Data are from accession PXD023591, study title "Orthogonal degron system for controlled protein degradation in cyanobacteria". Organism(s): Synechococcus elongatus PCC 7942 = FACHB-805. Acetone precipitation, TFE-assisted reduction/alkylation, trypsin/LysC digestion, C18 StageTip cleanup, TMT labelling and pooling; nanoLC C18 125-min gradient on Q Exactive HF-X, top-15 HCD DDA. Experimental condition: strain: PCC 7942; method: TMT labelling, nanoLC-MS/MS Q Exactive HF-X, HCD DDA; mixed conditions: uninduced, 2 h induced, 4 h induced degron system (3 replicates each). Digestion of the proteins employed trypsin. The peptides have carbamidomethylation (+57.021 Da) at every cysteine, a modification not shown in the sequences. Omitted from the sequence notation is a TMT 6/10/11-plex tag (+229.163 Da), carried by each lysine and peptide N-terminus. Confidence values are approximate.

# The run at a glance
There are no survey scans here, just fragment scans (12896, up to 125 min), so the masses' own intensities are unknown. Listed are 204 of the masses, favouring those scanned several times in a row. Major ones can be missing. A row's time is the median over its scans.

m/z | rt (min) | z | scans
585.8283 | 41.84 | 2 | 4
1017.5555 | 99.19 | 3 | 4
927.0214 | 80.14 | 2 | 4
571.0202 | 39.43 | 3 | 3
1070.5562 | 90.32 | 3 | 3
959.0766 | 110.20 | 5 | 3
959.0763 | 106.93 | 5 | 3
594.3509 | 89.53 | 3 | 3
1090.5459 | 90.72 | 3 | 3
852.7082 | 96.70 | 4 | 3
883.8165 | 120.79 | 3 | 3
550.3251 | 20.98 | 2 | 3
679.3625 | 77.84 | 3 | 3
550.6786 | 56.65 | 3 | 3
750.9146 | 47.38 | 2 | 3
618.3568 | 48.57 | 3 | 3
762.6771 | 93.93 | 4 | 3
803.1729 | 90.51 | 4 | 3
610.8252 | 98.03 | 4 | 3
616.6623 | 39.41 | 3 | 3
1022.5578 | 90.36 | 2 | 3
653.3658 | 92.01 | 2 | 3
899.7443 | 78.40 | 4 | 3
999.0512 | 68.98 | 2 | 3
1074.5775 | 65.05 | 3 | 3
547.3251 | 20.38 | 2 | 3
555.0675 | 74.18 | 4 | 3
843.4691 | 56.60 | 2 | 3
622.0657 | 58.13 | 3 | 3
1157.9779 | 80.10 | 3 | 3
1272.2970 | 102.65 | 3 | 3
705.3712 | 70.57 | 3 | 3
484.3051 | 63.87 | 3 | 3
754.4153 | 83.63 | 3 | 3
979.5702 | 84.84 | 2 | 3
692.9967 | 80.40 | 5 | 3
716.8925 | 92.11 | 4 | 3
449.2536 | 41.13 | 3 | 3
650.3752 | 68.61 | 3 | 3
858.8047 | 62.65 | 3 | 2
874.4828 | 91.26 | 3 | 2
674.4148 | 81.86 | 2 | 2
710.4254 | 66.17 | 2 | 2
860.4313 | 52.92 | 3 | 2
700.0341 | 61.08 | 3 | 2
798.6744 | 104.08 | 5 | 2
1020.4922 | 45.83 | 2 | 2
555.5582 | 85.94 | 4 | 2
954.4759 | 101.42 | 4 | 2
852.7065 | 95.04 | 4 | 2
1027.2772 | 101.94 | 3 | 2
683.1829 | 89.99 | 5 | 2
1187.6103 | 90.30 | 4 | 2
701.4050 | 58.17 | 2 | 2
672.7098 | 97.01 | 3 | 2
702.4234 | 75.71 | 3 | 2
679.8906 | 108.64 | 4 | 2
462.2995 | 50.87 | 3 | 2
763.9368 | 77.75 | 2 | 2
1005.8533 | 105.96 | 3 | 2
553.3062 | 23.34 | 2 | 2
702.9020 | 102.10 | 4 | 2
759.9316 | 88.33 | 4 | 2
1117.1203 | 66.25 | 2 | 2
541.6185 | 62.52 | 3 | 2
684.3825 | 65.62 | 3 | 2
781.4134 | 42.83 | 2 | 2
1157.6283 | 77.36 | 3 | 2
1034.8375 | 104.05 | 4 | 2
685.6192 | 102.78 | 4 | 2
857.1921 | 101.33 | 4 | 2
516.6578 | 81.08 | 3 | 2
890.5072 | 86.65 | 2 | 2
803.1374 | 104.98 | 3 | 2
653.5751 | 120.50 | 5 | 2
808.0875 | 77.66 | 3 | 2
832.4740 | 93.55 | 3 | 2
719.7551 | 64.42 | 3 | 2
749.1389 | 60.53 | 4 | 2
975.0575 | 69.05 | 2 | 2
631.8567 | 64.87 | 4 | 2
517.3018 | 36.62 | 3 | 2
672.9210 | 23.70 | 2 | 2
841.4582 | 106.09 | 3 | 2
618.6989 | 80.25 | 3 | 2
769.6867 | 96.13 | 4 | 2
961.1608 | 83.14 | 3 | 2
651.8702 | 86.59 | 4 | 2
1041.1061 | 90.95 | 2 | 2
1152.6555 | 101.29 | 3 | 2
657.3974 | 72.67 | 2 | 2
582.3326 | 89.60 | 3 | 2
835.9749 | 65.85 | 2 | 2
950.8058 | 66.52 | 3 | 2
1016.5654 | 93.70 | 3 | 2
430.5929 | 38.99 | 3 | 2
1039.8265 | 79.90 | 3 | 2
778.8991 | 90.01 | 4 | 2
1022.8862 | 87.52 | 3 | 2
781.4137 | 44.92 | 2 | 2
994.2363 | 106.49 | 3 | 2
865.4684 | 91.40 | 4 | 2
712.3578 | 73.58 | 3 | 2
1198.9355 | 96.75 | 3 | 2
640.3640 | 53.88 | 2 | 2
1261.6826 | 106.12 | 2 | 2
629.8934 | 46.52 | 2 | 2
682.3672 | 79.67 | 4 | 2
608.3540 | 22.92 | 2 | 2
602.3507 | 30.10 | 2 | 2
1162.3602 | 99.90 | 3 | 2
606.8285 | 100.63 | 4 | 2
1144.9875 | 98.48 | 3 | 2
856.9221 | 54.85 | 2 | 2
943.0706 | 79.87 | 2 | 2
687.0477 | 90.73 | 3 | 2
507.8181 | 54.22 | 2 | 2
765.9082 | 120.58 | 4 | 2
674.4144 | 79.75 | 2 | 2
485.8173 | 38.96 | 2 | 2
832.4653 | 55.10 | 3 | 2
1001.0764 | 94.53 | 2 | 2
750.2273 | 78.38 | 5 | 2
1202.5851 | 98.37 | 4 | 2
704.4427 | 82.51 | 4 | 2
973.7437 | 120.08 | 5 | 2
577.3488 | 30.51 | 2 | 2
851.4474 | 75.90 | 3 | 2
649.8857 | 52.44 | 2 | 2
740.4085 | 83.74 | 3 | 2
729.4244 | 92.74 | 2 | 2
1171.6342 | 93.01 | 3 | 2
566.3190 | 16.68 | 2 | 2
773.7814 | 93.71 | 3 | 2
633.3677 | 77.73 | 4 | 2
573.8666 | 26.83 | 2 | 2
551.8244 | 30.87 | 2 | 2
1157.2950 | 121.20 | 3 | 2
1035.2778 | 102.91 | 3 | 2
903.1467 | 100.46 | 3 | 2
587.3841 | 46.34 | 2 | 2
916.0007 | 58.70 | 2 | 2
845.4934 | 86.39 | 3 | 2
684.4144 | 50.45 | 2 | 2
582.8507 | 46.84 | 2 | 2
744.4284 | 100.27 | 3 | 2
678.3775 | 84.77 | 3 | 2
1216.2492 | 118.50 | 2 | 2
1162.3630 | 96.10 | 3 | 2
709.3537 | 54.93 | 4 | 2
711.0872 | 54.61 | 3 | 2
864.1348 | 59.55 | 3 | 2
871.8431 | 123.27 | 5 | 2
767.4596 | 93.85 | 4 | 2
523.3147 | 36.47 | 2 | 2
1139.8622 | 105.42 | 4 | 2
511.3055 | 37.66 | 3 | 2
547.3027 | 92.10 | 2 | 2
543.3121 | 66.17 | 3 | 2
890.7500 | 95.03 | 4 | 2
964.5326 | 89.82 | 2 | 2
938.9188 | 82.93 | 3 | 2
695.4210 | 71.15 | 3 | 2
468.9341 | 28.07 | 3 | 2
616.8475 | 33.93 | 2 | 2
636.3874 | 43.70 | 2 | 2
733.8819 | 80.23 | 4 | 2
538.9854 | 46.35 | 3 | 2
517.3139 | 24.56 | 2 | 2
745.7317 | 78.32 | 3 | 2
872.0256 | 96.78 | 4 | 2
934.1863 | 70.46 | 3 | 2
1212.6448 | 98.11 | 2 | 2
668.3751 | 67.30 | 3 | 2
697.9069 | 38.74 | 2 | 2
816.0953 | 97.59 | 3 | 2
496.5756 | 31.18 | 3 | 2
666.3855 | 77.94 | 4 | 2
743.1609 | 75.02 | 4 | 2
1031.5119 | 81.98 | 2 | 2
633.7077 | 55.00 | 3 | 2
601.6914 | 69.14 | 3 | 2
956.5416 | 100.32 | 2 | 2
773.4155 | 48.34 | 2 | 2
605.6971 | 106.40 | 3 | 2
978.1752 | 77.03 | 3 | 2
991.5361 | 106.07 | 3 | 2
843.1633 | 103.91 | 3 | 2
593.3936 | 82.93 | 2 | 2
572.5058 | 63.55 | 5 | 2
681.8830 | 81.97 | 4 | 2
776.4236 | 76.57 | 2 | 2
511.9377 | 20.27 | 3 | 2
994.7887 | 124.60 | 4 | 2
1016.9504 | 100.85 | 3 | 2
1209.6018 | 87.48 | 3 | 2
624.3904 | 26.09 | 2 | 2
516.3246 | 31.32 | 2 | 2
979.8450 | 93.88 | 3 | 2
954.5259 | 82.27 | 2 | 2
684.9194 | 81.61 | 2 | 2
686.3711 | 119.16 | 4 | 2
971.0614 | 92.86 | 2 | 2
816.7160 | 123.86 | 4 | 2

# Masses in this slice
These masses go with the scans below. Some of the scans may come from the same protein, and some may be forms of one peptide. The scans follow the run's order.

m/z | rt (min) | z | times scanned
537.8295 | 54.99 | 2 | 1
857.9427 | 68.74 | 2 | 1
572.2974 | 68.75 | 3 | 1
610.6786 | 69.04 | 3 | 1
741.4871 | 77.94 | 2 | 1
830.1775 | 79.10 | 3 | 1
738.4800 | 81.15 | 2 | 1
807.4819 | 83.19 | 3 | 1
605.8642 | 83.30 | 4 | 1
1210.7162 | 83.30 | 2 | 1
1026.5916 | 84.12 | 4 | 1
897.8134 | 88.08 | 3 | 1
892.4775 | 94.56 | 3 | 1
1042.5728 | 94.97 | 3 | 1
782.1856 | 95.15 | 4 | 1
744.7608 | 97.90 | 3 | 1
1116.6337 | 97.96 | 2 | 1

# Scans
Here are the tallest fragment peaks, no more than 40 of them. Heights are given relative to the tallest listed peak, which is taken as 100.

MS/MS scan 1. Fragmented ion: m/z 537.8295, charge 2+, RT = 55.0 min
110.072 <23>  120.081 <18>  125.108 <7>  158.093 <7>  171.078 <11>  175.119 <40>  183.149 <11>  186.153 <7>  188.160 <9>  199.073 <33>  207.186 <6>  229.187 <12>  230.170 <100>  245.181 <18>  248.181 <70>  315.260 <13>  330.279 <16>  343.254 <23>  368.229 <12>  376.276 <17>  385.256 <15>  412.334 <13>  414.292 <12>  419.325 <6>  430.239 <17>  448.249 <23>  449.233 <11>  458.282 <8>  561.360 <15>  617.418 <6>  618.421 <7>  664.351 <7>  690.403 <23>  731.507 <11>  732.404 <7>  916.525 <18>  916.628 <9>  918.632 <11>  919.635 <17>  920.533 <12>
Call: LAFEPIR
ID confidence: 99%
Annotated peaks: y1 = 175.119, y3 = 385.256, y6 = 732.404, b1 = 343.254, b2 = 414.292, b3 = 561.360, b4 = 690.403, y1-NH3 = 158.093, y3-NH3 = 368.229, a1 = 315.260, F immonium = 120.081, whole tag = 230.170

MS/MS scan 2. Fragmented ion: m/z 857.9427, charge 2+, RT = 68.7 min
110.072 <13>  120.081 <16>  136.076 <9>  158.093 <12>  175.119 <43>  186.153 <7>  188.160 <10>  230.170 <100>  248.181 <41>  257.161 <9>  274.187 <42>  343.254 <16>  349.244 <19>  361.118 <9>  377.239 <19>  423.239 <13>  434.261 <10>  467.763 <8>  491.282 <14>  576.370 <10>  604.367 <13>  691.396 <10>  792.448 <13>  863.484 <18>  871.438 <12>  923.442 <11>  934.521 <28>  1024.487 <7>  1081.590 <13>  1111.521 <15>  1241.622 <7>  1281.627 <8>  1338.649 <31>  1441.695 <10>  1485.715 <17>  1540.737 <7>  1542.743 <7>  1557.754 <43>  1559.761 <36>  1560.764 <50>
Call: FGGLSTAAFCAEVR
ID confidence: 99%
Annotated peaks: y1 = 175.119, y2 = 274.187, y8 = 923.442, y9 = 1024.487, y10 = 1111.521, y12 = 1281.627, y13 = 1338.649, b1 = 377.239, b2 = 434.261, b3 = 491.282, b4 = 604.367, b5 = 691.396, b6 = 792.448, b7 = 863.484, b8 = 934.521, b9 = 1081.590, b10 = 1241.622, b12 = 1441.695, y1-NH3 = 158.093, y2-NH3 = 257.161, a1 = 349.244, a4 = 576.370, int. CAE = 361.118, F immonium = 120.081, whole tag = 230.170

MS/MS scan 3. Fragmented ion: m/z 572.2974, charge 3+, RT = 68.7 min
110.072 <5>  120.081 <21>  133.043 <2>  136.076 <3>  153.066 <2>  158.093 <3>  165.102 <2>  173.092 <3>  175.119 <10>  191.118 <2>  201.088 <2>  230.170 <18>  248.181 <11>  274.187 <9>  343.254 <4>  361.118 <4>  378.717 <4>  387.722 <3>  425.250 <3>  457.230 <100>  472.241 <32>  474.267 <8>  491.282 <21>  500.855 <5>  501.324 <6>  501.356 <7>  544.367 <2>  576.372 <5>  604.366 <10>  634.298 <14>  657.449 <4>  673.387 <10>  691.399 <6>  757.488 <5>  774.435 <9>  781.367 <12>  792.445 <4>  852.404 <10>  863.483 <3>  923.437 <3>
The same neutral mass as scan 2, at another charge and at about the same time. Shared peaks include scan 2's b3, b4, b5, b6, b7, y1, y2 and y8.
Call: FGGLSTAAFCAEVR
ID confidence: 99%
Annotated peaks: y1 = 175.119, y2 = 274.187, y4 = 474.267, y5 = 634.298, y6 = 781.367, y7 = 852.404, y8 = 923.437, b3 = 491.282, b4 = 604.366, b5 = 691.399, b6 = 792.445, b7 = 863.483, y1-NH3 = 158.093, b5-H2O = 673.387, b6-H2O = 774.435, a4 = 576.372, int. CAE = 361.118, F immonium = 120.081, C(cam) immonium = 133.043, whole tag = 230.170

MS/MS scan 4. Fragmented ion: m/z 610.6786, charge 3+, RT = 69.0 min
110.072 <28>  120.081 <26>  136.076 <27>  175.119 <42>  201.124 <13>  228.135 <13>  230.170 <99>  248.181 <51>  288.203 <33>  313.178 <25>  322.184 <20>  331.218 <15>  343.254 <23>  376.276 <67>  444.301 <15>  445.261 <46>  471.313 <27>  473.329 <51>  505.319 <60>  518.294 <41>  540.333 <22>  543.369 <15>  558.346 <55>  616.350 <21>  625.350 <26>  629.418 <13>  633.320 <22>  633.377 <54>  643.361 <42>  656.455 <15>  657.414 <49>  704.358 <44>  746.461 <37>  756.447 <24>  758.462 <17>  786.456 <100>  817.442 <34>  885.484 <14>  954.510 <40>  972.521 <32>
Call: LQSVEVQLADTEIR
ID confidence: 99%
Annotated peaks: y1 = 175.119, y2 = 288.203, y4 = 518.294, y5 = 633.320, y6 = 704.358, y7 = 817.442, b1 = 343.254, b2 = 471.313, b3 = 558.346, b4 = 657.414, b5 = 786.456, b3-H2O = 540.333, a4 = 629.418, a5 = 758.462, whole tag = 230.170

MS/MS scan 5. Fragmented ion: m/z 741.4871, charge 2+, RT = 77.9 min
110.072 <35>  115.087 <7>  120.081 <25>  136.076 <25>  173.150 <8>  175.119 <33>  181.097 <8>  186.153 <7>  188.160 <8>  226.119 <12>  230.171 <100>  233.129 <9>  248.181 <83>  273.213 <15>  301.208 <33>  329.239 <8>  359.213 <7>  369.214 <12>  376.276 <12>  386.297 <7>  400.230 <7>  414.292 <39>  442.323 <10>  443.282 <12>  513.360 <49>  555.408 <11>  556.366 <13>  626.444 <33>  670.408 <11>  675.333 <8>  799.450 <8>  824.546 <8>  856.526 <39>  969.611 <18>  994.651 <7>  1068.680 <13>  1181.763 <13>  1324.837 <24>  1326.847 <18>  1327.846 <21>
Call: ALVIPTVAIVTR
ID confidence: 99%
Annotated peaks: y1 = 175.119, y8 = 856.526, y9 = 969.611, y10 = 1068.680, y11 = 1181.763, b1 = 301.208, b2 = 414.292, b3 = 513.360, b4 = 626.444, b6 = 824.546, b8 = 994.651, a1 = 273.213, a2 = 386.297, int. PTVA = 369.214, whole tag = 230.171

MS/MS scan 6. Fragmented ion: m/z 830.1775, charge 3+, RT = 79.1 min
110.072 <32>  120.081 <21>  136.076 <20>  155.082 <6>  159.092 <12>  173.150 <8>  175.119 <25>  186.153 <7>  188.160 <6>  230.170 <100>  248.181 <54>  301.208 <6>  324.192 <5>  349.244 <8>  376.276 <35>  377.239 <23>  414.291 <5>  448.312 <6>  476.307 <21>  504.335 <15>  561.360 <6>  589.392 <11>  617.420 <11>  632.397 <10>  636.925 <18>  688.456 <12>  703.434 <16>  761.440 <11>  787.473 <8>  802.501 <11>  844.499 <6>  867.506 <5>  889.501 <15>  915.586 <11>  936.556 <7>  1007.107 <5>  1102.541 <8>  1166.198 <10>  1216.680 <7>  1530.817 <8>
Call: FVLNVLGEDKNLAIQK
ID confidence: 99%
Annotated peaks: y1 = 376.276, y2 = 504.335, y3 = 617.420, y4 = 688.456, y7++ = 636.925, y14++ = 1007.107, b1 = 377.239, b2 = 476.307, b3 = 589.392, b4 = 703.434, b5 = 802.501, b6 = 915.586, b9 = 1216.680, b10++ = 787.473, b11++ = 844.499, b13++ = 936.556, a1 = 349.244, a2 = 448.312, F immonium = 120.081, whole tag = 230.170

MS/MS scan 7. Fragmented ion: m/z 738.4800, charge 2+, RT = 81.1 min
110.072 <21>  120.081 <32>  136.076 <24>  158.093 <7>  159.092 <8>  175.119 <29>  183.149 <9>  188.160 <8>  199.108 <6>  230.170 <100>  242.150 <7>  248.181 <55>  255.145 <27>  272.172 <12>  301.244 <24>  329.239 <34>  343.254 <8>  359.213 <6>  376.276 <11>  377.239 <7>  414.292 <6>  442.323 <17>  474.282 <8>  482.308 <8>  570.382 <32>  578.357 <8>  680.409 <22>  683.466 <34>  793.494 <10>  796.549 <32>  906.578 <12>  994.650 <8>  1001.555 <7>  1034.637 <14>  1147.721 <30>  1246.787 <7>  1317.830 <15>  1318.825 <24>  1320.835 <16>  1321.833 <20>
Call: VLQLLPTPIPR
ID confidence: 99%
Annotated peaks: y1 = 175.119, y2 = 272.172, y4 = 482.308, y6 = 680.409, y7 = 793.494, y8 = 906.578, y9 = 1034.637, y10 = 1147.721, b1 = 329.239, b2 = 442.323, b3 = 570.382, b4 = 683.466, b5 = 796.549, b7 = 994.650, y1-NH3 = 158.093, y2-NH3 = 255.145, a1 = 301.244, int. PT = 199.108, int. LQ = 242.150, whole tag = 230.170

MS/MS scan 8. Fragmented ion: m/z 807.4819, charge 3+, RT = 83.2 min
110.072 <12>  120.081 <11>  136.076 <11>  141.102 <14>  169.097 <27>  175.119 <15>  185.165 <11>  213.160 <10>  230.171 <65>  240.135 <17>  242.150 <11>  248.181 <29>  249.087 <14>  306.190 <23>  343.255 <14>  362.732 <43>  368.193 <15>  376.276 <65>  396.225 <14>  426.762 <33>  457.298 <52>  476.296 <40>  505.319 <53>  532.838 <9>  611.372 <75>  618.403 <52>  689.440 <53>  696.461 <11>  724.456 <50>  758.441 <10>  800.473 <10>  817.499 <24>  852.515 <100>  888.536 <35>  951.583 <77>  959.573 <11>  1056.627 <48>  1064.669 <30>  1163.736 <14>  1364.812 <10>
Call: LNPGLQVIVSNPAAQALEK
ID confidence: 99%
Annotated peaks: y1 = 376.276, y2 = 505.319, y3 = 618.403, y4 = 689.440, y5 = 817.499, y6 = 888.536, y7 = 959.573, y8 = 1056.627, b1 = 343.255, b2 = 457.298, b4 = 611.372, b5 = 724.456, b6 = 852.515, b7 = 951.583, b8 = 1064.669, b9 = 1163.736, b11 = 1364.812, y5-NH3 = 800.473, a5 = 696.461, int. PA-CO = 141.102, int. PA = 169.097, int. VI-CO = 185.165, int. VI = 213.160, int. PAA = 240.135, int. LQ = 242.150, int. PAAQ = 368.193, int. PGLQ = 396.225, whole tag = 230.171

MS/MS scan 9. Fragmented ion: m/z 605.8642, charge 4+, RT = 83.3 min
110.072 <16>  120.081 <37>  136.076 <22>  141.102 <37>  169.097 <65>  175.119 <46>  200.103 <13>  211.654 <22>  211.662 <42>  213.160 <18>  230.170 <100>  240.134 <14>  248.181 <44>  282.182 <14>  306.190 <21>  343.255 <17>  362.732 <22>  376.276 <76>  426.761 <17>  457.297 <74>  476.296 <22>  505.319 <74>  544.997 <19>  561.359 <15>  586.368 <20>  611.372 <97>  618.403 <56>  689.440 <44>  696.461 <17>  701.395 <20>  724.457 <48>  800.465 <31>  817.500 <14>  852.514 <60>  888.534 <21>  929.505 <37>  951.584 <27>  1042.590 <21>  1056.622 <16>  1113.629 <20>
The same neutral mass as scan 8, in a different charge state and at about the same time. Recurring here: that scan's b7, y1, y2, y3, y4, y5, y6 and y8.
Call: LNPGLQVIVSNPAAQALEK
ID confidence: 99%
Annotated peaks: y1 = 376.276, y2 = 505.319, y3 = 618.403, y4 = 689.440, y5 = 817.500, y6 = 888.534, y8 = 1056.622, b1 = 343.255, b2 = 457.297, b4 = 611.372, b5 = 724.457, b6 = 852.514, b7 = 951.584, y5-NH3 = 800.465, a5 = 696.461, int. PA-CO = 141.102, int. PA = 169.097, int. AQ = 200.103, int. VI = 213.160, int. PAA = 240.134, whole tag = 230.170

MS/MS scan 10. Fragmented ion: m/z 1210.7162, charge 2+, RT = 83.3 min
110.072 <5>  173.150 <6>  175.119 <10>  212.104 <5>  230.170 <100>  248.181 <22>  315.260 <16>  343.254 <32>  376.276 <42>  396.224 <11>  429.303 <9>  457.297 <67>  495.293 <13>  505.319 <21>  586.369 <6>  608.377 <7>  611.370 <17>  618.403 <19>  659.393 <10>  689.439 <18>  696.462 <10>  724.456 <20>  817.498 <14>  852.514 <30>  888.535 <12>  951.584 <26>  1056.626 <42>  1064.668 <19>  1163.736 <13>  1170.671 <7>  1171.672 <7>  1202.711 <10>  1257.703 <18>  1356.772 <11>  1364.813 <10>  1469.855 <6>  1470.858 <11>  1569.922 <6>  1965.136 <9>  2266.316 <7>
The same neutral mass as scan 8, in a different charge state and at about the same time. Shared peaks include scan 8's b11, y1, y2, y3, y4, y5, y6 and y8.
Call: LNPGLQVIVSNPAAQALEK
ID confidence: 99%
Annotated peaks: y1 = 376.276, y2 = 505.319, y3 = 618.403, y4 = 689.439, y5 = 817.498, y6 = 888.535, y8 = 1056.626, y9 = 1170.671, y10 = 1257.703, y11 = 1356.772, y12 = 1469.855, b1 = 343.254, b2 = 457.297, b4 = 611.370, b5 = 724.456, b6 = 852.514, b7 = 951.584, b8 = 1064.668, b9 = 1163.736, b11 = 1364.813, a1 = 315.260, a2 = 429.303, a5 = 696.462, int. NP = 212.104, int. PGLQ = 396.224, int. PGLQV = 495.293, int. PGLQVI = 608.377, whole tag = 230.170, y9 M+1 = 1171.672, y12 M+1 = 1470.858

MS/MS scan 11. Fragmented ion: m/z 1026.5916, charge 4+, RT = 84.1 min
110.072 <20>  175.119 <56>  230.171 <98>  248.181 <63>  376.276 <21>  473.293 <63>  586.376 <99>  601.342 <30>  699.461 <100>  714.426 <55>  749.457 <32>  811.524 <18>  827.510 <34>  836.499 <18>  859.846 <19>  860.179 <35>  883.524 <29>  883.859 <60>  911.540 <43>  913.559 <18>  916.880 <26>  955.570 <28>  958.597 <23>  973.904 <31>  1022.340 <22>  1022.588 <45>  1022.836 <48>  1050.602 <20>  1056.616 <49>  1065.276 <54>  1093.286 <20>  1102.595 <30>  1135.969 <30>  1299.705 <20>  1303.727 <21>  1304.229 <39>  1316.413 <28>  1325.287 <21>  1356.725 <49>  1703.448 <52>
Call: SGVLIPDTAGKPEFRPVILGAAVGNETQILQGLQR
ID confidence: 90%
Annotated peaks: y1 = 175.119, y5 = 601.342, y6 = 714.426, y7 = 827.510, y8 = 955.570, y9 = 1056.616, y11 = 1299.705, y12 = 1356.725, y24++ = 1303.727, b3 = 473.293, b4 = 586.376, b5 = 699.461, b7 = 911.540, b11++ = 749.457, b21+++ = 859.846, b22+++ = 883.524, precursor-NH3++++ = 1022.340, whole tag = 230.171, b21+++ M+1 = 860.179, b22+++ M+1 = 883.859, precursor-NH3++++ M+1 = 1022.588, precursor-NH3++++ M+2 = 1022.836, y24++ M+1 = 1304.229

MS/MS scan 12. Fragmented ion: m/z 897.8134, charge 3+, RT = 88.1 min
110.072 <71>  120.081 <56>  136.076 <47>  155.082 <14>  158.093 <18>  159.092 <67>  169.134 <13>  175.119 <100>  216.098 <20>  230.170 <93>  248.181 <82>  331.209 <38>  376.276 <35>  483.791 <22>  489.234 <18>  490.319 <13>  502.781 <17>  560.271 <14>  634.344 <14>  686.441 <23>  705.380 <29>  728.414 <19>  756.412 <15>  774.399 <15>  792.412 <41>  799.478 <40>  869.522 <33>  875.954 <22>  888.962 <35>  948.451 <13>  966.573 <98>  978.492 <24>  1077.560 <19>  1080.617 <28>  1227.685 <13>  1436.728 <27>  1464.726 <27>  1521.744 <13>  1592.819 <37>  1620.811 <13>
Call: SGM[Oxidation]LASWVSQATFNPPGISVAVAR
ID confidence: 90%
Annotated peaks: y1 = 175.119, y9 = 869.522, y10 = 966.573, y10++ = 483.791, y11 = 1080.617, y12 = 1227.685, b4 = 634.344, b5 = 705.380, b6 = 792.412, b7 = 978.492, b8 = 1077.560, b12 = 1464.726, y1-NH3 = 158.093, b6-CH4SO = 728.414, b6-H2O = 774.399, int. PG = 155.082, int. SQ = 216.098, F immonium = 120.081, W immonium = 159.092, whole tag = 230.170

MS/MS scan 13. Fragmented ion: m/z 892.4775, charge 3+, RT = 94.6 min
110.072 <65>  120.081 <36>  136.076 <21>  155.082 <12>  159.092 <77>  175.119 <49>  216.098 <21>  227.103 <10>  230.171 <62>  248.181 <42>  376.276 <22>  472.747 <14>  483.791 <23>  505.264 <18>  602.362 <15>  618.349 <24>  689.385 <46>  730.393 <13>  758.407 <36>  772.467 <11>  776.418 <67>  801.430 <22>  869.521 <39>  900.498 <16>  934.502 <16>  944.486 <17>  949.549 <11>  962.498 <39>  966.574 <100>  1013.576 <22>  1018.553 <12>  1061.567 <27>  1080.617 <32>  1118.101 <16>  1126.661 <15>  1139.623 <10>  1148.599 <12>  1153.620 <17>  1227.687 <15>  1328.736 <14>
Relative to scan 12, the neutral mass is about 16.01 Da lighter. The peaks in common include that scan's y1, y9, y10, y10++, y11 and y12. Moved by the same mass: that scan's b4 to 618.349, b5 to 689.385, b6 to 776.418, b7 to 962.498, b8 to 1061.567.
Call: SGMLASWVSQATFNPPGISVAVAR
ID confidence: 99%
Annotated peaks: y1 = 175.119, y6 = 602.362, y8 = 772.467, y9 = 869.521, y10 = 966.574, y10++ = 483.791, y11 = 1080.617, y12 = 1227.687, y13 = 1328.736, b3 = 505.264, b4 = 618.349, b5 = 689.385, b6 = 776.418, b7 = 962.498, b8 = 1061.567, b9 = 1148.599, y10-NH3 = 949.549, b6-H2O = 758.407, b7-H2O = 944.486, a7 = 934.502, int. PG = 155.082, int. SQ = 216.098, F immonium = 120.081, W immonium = 159.092, whole tag = 230.171

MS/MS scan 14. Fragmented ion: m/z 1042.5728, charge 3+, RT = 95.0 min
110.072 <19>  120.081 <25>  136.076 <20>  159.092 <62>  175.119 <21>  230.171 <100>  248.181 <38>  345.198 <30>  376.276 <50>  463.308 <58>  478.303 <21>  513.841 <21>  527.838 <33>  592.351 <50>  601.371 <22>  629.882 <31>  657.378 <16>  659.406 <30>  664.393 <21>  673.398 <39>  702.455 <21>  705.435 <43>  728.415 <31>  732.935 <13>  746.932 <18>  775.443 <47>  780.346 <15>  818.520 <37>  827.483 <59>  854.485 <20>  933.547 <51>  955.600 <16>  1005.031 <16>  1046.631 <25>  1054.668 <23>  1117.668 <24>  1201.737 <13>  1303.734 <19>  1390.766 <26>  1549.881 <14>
Call: DKPVGVFGSFGWSGEAIDLLESK
ID confidence: 99%
Annotated peaks: y1 = 376.276, y2 = 463.308, y3 = 592.351, y4 = 705.435, y5 = 818.520, y6 = 933.547, y7 = 1046.631, y8 = 1117.668, y10 = 1303.734, y11 = 1390.766, b1 = 345.198, b2 = 702.455, b5 = 955.600, b5++ = 478.303, b6 = 1054.668, b6++ = 527.838, b7 = 1201.737, b7++ = 601.371, b8++ = 629.882, b9++ = 673.398, b10++ = 746.932, b11 = 1549.881, b11++ = 775.443, b15++ = 1005.031, b9-H2O++ = 664.393, F immonium = 120.081, W immonium = 159.092, whole tag = 230.171

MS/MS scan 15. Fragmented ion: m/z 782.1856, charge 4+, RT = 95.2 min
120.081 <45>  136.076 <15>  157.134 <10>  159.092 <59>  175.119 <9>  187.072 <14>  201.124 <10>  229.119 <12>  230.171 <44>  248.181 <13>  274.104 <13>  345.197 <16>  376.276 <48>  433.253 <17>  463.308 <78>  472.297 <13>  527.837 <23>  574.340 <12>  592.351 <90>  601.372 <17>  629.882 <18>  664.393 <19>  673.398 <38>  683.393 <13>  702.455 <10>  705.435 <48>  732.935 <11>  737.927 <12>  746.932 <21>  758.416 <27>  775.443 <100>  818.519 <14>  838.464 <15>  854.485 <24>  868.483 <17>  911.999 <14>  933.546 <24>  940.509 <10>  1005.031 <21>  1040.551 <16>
The same neutral mass as scan 14, in a different charge state and at about the same time. Recurring here: that scan's b11++, b15++, y1, y2, y3, y4, y5 and y6.
Call: DKPVGVFGSFGWSGEAIDLLESK
ID confidence: 99%
Annotated peaks: y1 = 376.276, y2 = 463.308, y3 = 592.351, y4 = 705.435, y5 = 818.519, y6 = 933.546, b1 = 345.197, b2 = 702.455, b6++ = 527.837, b7++ = 601.372, b8++ = 629.882, b9++ = 673.398, b10++ = 746.932, b11++ = 775.443, b12++ = 868.483, b13++ = 911.999, b14++ = 940.509, b15++ = 1005.031, b16++ = 1040.551, y3-H2O = 574.340, b9-H2O++ = 664.393, b10-H2O++ = 737.927, int. GE = 187.072, int. ID-CO = 201.124, int. ID = 229.119, int. SGE = 274.104, F immonium = 120.081, W immonium = 159.092, whole tag = 230.171

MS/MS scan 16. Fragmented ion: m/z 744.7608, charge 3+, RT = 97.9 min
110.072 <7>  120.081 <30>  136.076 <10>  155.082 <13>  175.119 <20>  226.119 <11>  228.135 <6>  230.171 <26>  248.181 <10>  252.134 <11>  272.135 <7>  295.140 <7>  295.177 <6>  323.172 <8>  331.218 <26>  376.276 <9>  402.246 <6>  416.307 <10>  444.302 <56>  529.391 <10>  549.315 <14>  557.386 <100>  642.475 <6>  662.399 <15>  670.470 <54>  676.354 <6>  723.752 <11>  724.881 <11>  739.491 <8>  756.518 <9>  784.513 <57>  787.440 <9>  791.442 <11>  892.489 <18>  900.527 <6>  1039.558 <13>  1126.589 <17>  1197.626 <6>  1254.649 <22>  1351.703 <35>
Call: TILINPPGASFTEIFLNR
ID confidence: 99%
Annotated peaks: y1 = 175.119, y3 = 402.246, y4 = 549.315, y5 = 662.399, y6 = 791.442, y7 = 892.489, y8 = 1039.558, y9 = 1126.589, y10 = 1197.626, y11 = 1254.649, y12 = 1351.703, y12++ = 676.354, y13++ = 724.881, b1 = 331.218, b2 = 444.302, b3 = 557.386, b4 = 670.470, b5 = 784.513, y2-NH3 = 272.135, a2 = 416.307, a3 = 529.391, a4 = 642.475, a5 = 756.518, int. PG = 155.082, int. PGA = 226.119, int. IN = 228.135, int. PPG = 252.134, int. PPGA = 323.172, F immonium = 120.081, whole tag = 230.171

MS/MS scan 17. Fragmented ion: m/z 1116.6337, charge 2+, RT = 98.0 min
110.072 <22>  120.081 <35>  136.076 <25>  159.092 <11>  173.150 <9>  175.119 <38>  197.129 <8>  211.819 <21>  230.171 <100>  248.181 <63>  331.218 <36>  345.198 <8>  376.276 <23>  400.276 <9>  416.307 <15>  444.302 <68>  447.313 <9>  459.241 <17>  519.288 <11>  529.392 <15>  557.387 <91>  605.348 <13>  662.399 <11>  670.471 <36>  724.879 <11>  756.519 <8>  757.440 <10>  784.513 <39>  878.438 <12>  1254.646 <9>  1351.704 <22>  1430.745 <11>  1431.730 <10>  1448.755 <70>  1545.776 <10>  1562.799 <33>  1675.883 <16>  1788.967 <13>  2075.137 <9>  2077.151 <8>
Same neutral mass as scan 16, at another charge and at about the same time. Shared peaks include scan 16's b3, b4, b5, y1, y5, y11, y12 and y13++.
Call: TILINPPGASFTEIFLNR
ID confidence: 99%
Annotated peaks: y1 = 175.119, y5 = 662.399, y11 = 1254.646, y12 = 1351.704, y13 = 1448.755, y13++ = 724.879, y14 = 1562.799, y15 = 1675.883, y16 = 1788.967, b1 = 331.218, b2 = 444.302, b3 = 557.387, b4 = 670.471, b5 = 784.513, y13-H2O = 1430.745, y13-NH3 = 1431.730, y14-NH3 = 1545.776, a2 = 416.307, a3 = 529.392, a5 = 756.519, F immonium = 120.081, whole tag = 230.171

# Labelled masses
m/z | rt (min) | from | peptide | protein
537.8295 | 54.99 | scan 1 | LAFEPIR | Flavoprotein (Q31M79)
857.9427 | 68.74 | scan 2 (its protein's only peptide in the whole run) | FGGLSTAAFCAEVR | cpcS (rests on one peptide)
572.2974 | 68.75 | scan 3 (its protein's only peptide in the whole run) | FGGLSTAAFCAEVR | cpcS (rests on one peptide)
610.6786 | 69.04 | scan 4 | LQSVEVQLADTEIR | Secretion protein HlyD (Q31QT4)
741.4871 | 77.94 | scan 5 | ALVIPTVAIVTR | Secretion protein HlyD (Q31QT4)
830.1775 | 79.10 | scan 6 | FVLNVLGEDKNLAIQK | Flavoprotein (Q31M79)
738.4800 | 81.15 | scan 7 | VLQLLPTPIPR | Flavoprotein (Q31M79)
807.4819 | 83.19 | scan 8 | LNPGLQVIVSNPAAQALEK | Flavoprotein (Q31M79)
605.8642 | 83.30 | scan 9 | LNPGLQVIVSNPAAQALEK | Flavoprotein (Q31M79)
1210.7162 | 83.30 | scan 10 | LNPGLQVIVSNPAAQALEK | Flavoprotein (Q31M79)
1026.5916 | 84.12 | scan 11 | SGVLIPDTAGKPEFRPVILGAAVGNETQILQGLQR | Secretion protein HlyD (Q31QT4)
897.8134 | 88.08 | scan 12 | SGM[Oxidation]LASWVSQATFNPPGISVAVAR | Flavoprotein (Q31M79)
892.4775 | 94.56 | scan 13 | SGMLASWVSQATFNPPGISVAVAR | Flavoprotein (Q31M79)
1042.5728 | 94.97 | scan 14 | DKPVGVFGSFGWSGEAIDLLESK | Flavoprotein (Q31M79)
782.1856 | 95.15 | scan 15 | DKPVGVFGSFGWSGEAIDLLESK | Flavoprotein (Q31M79)
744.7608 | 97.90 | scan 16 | TILINPPGASFTEIFLNR | Flavoprotein (Q31M79)
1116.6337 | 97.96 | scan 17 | TILINPPGASFTEIFLNR | Flavoprotein (Q31M79)

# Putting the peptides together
- Scans 1, 6, 7, 8, 9, 10, 12, 13, 14, 15, 16 and 17: 7 peptides of Flavoprotein (Synpcc7942_1810, Q31M79). These scans cover residues 53-70, 102-120, 152-162, 348-370, 378-384, 454-477 and 491-506 of its 584 residues.
- Scans 4, 5 and 11: 3 peptides of Secretion protein HlyD (Synpcc7942_0553, Q31QT4). These scans cover residues 242-255, 380-391 and 395-429 of its 450 residues.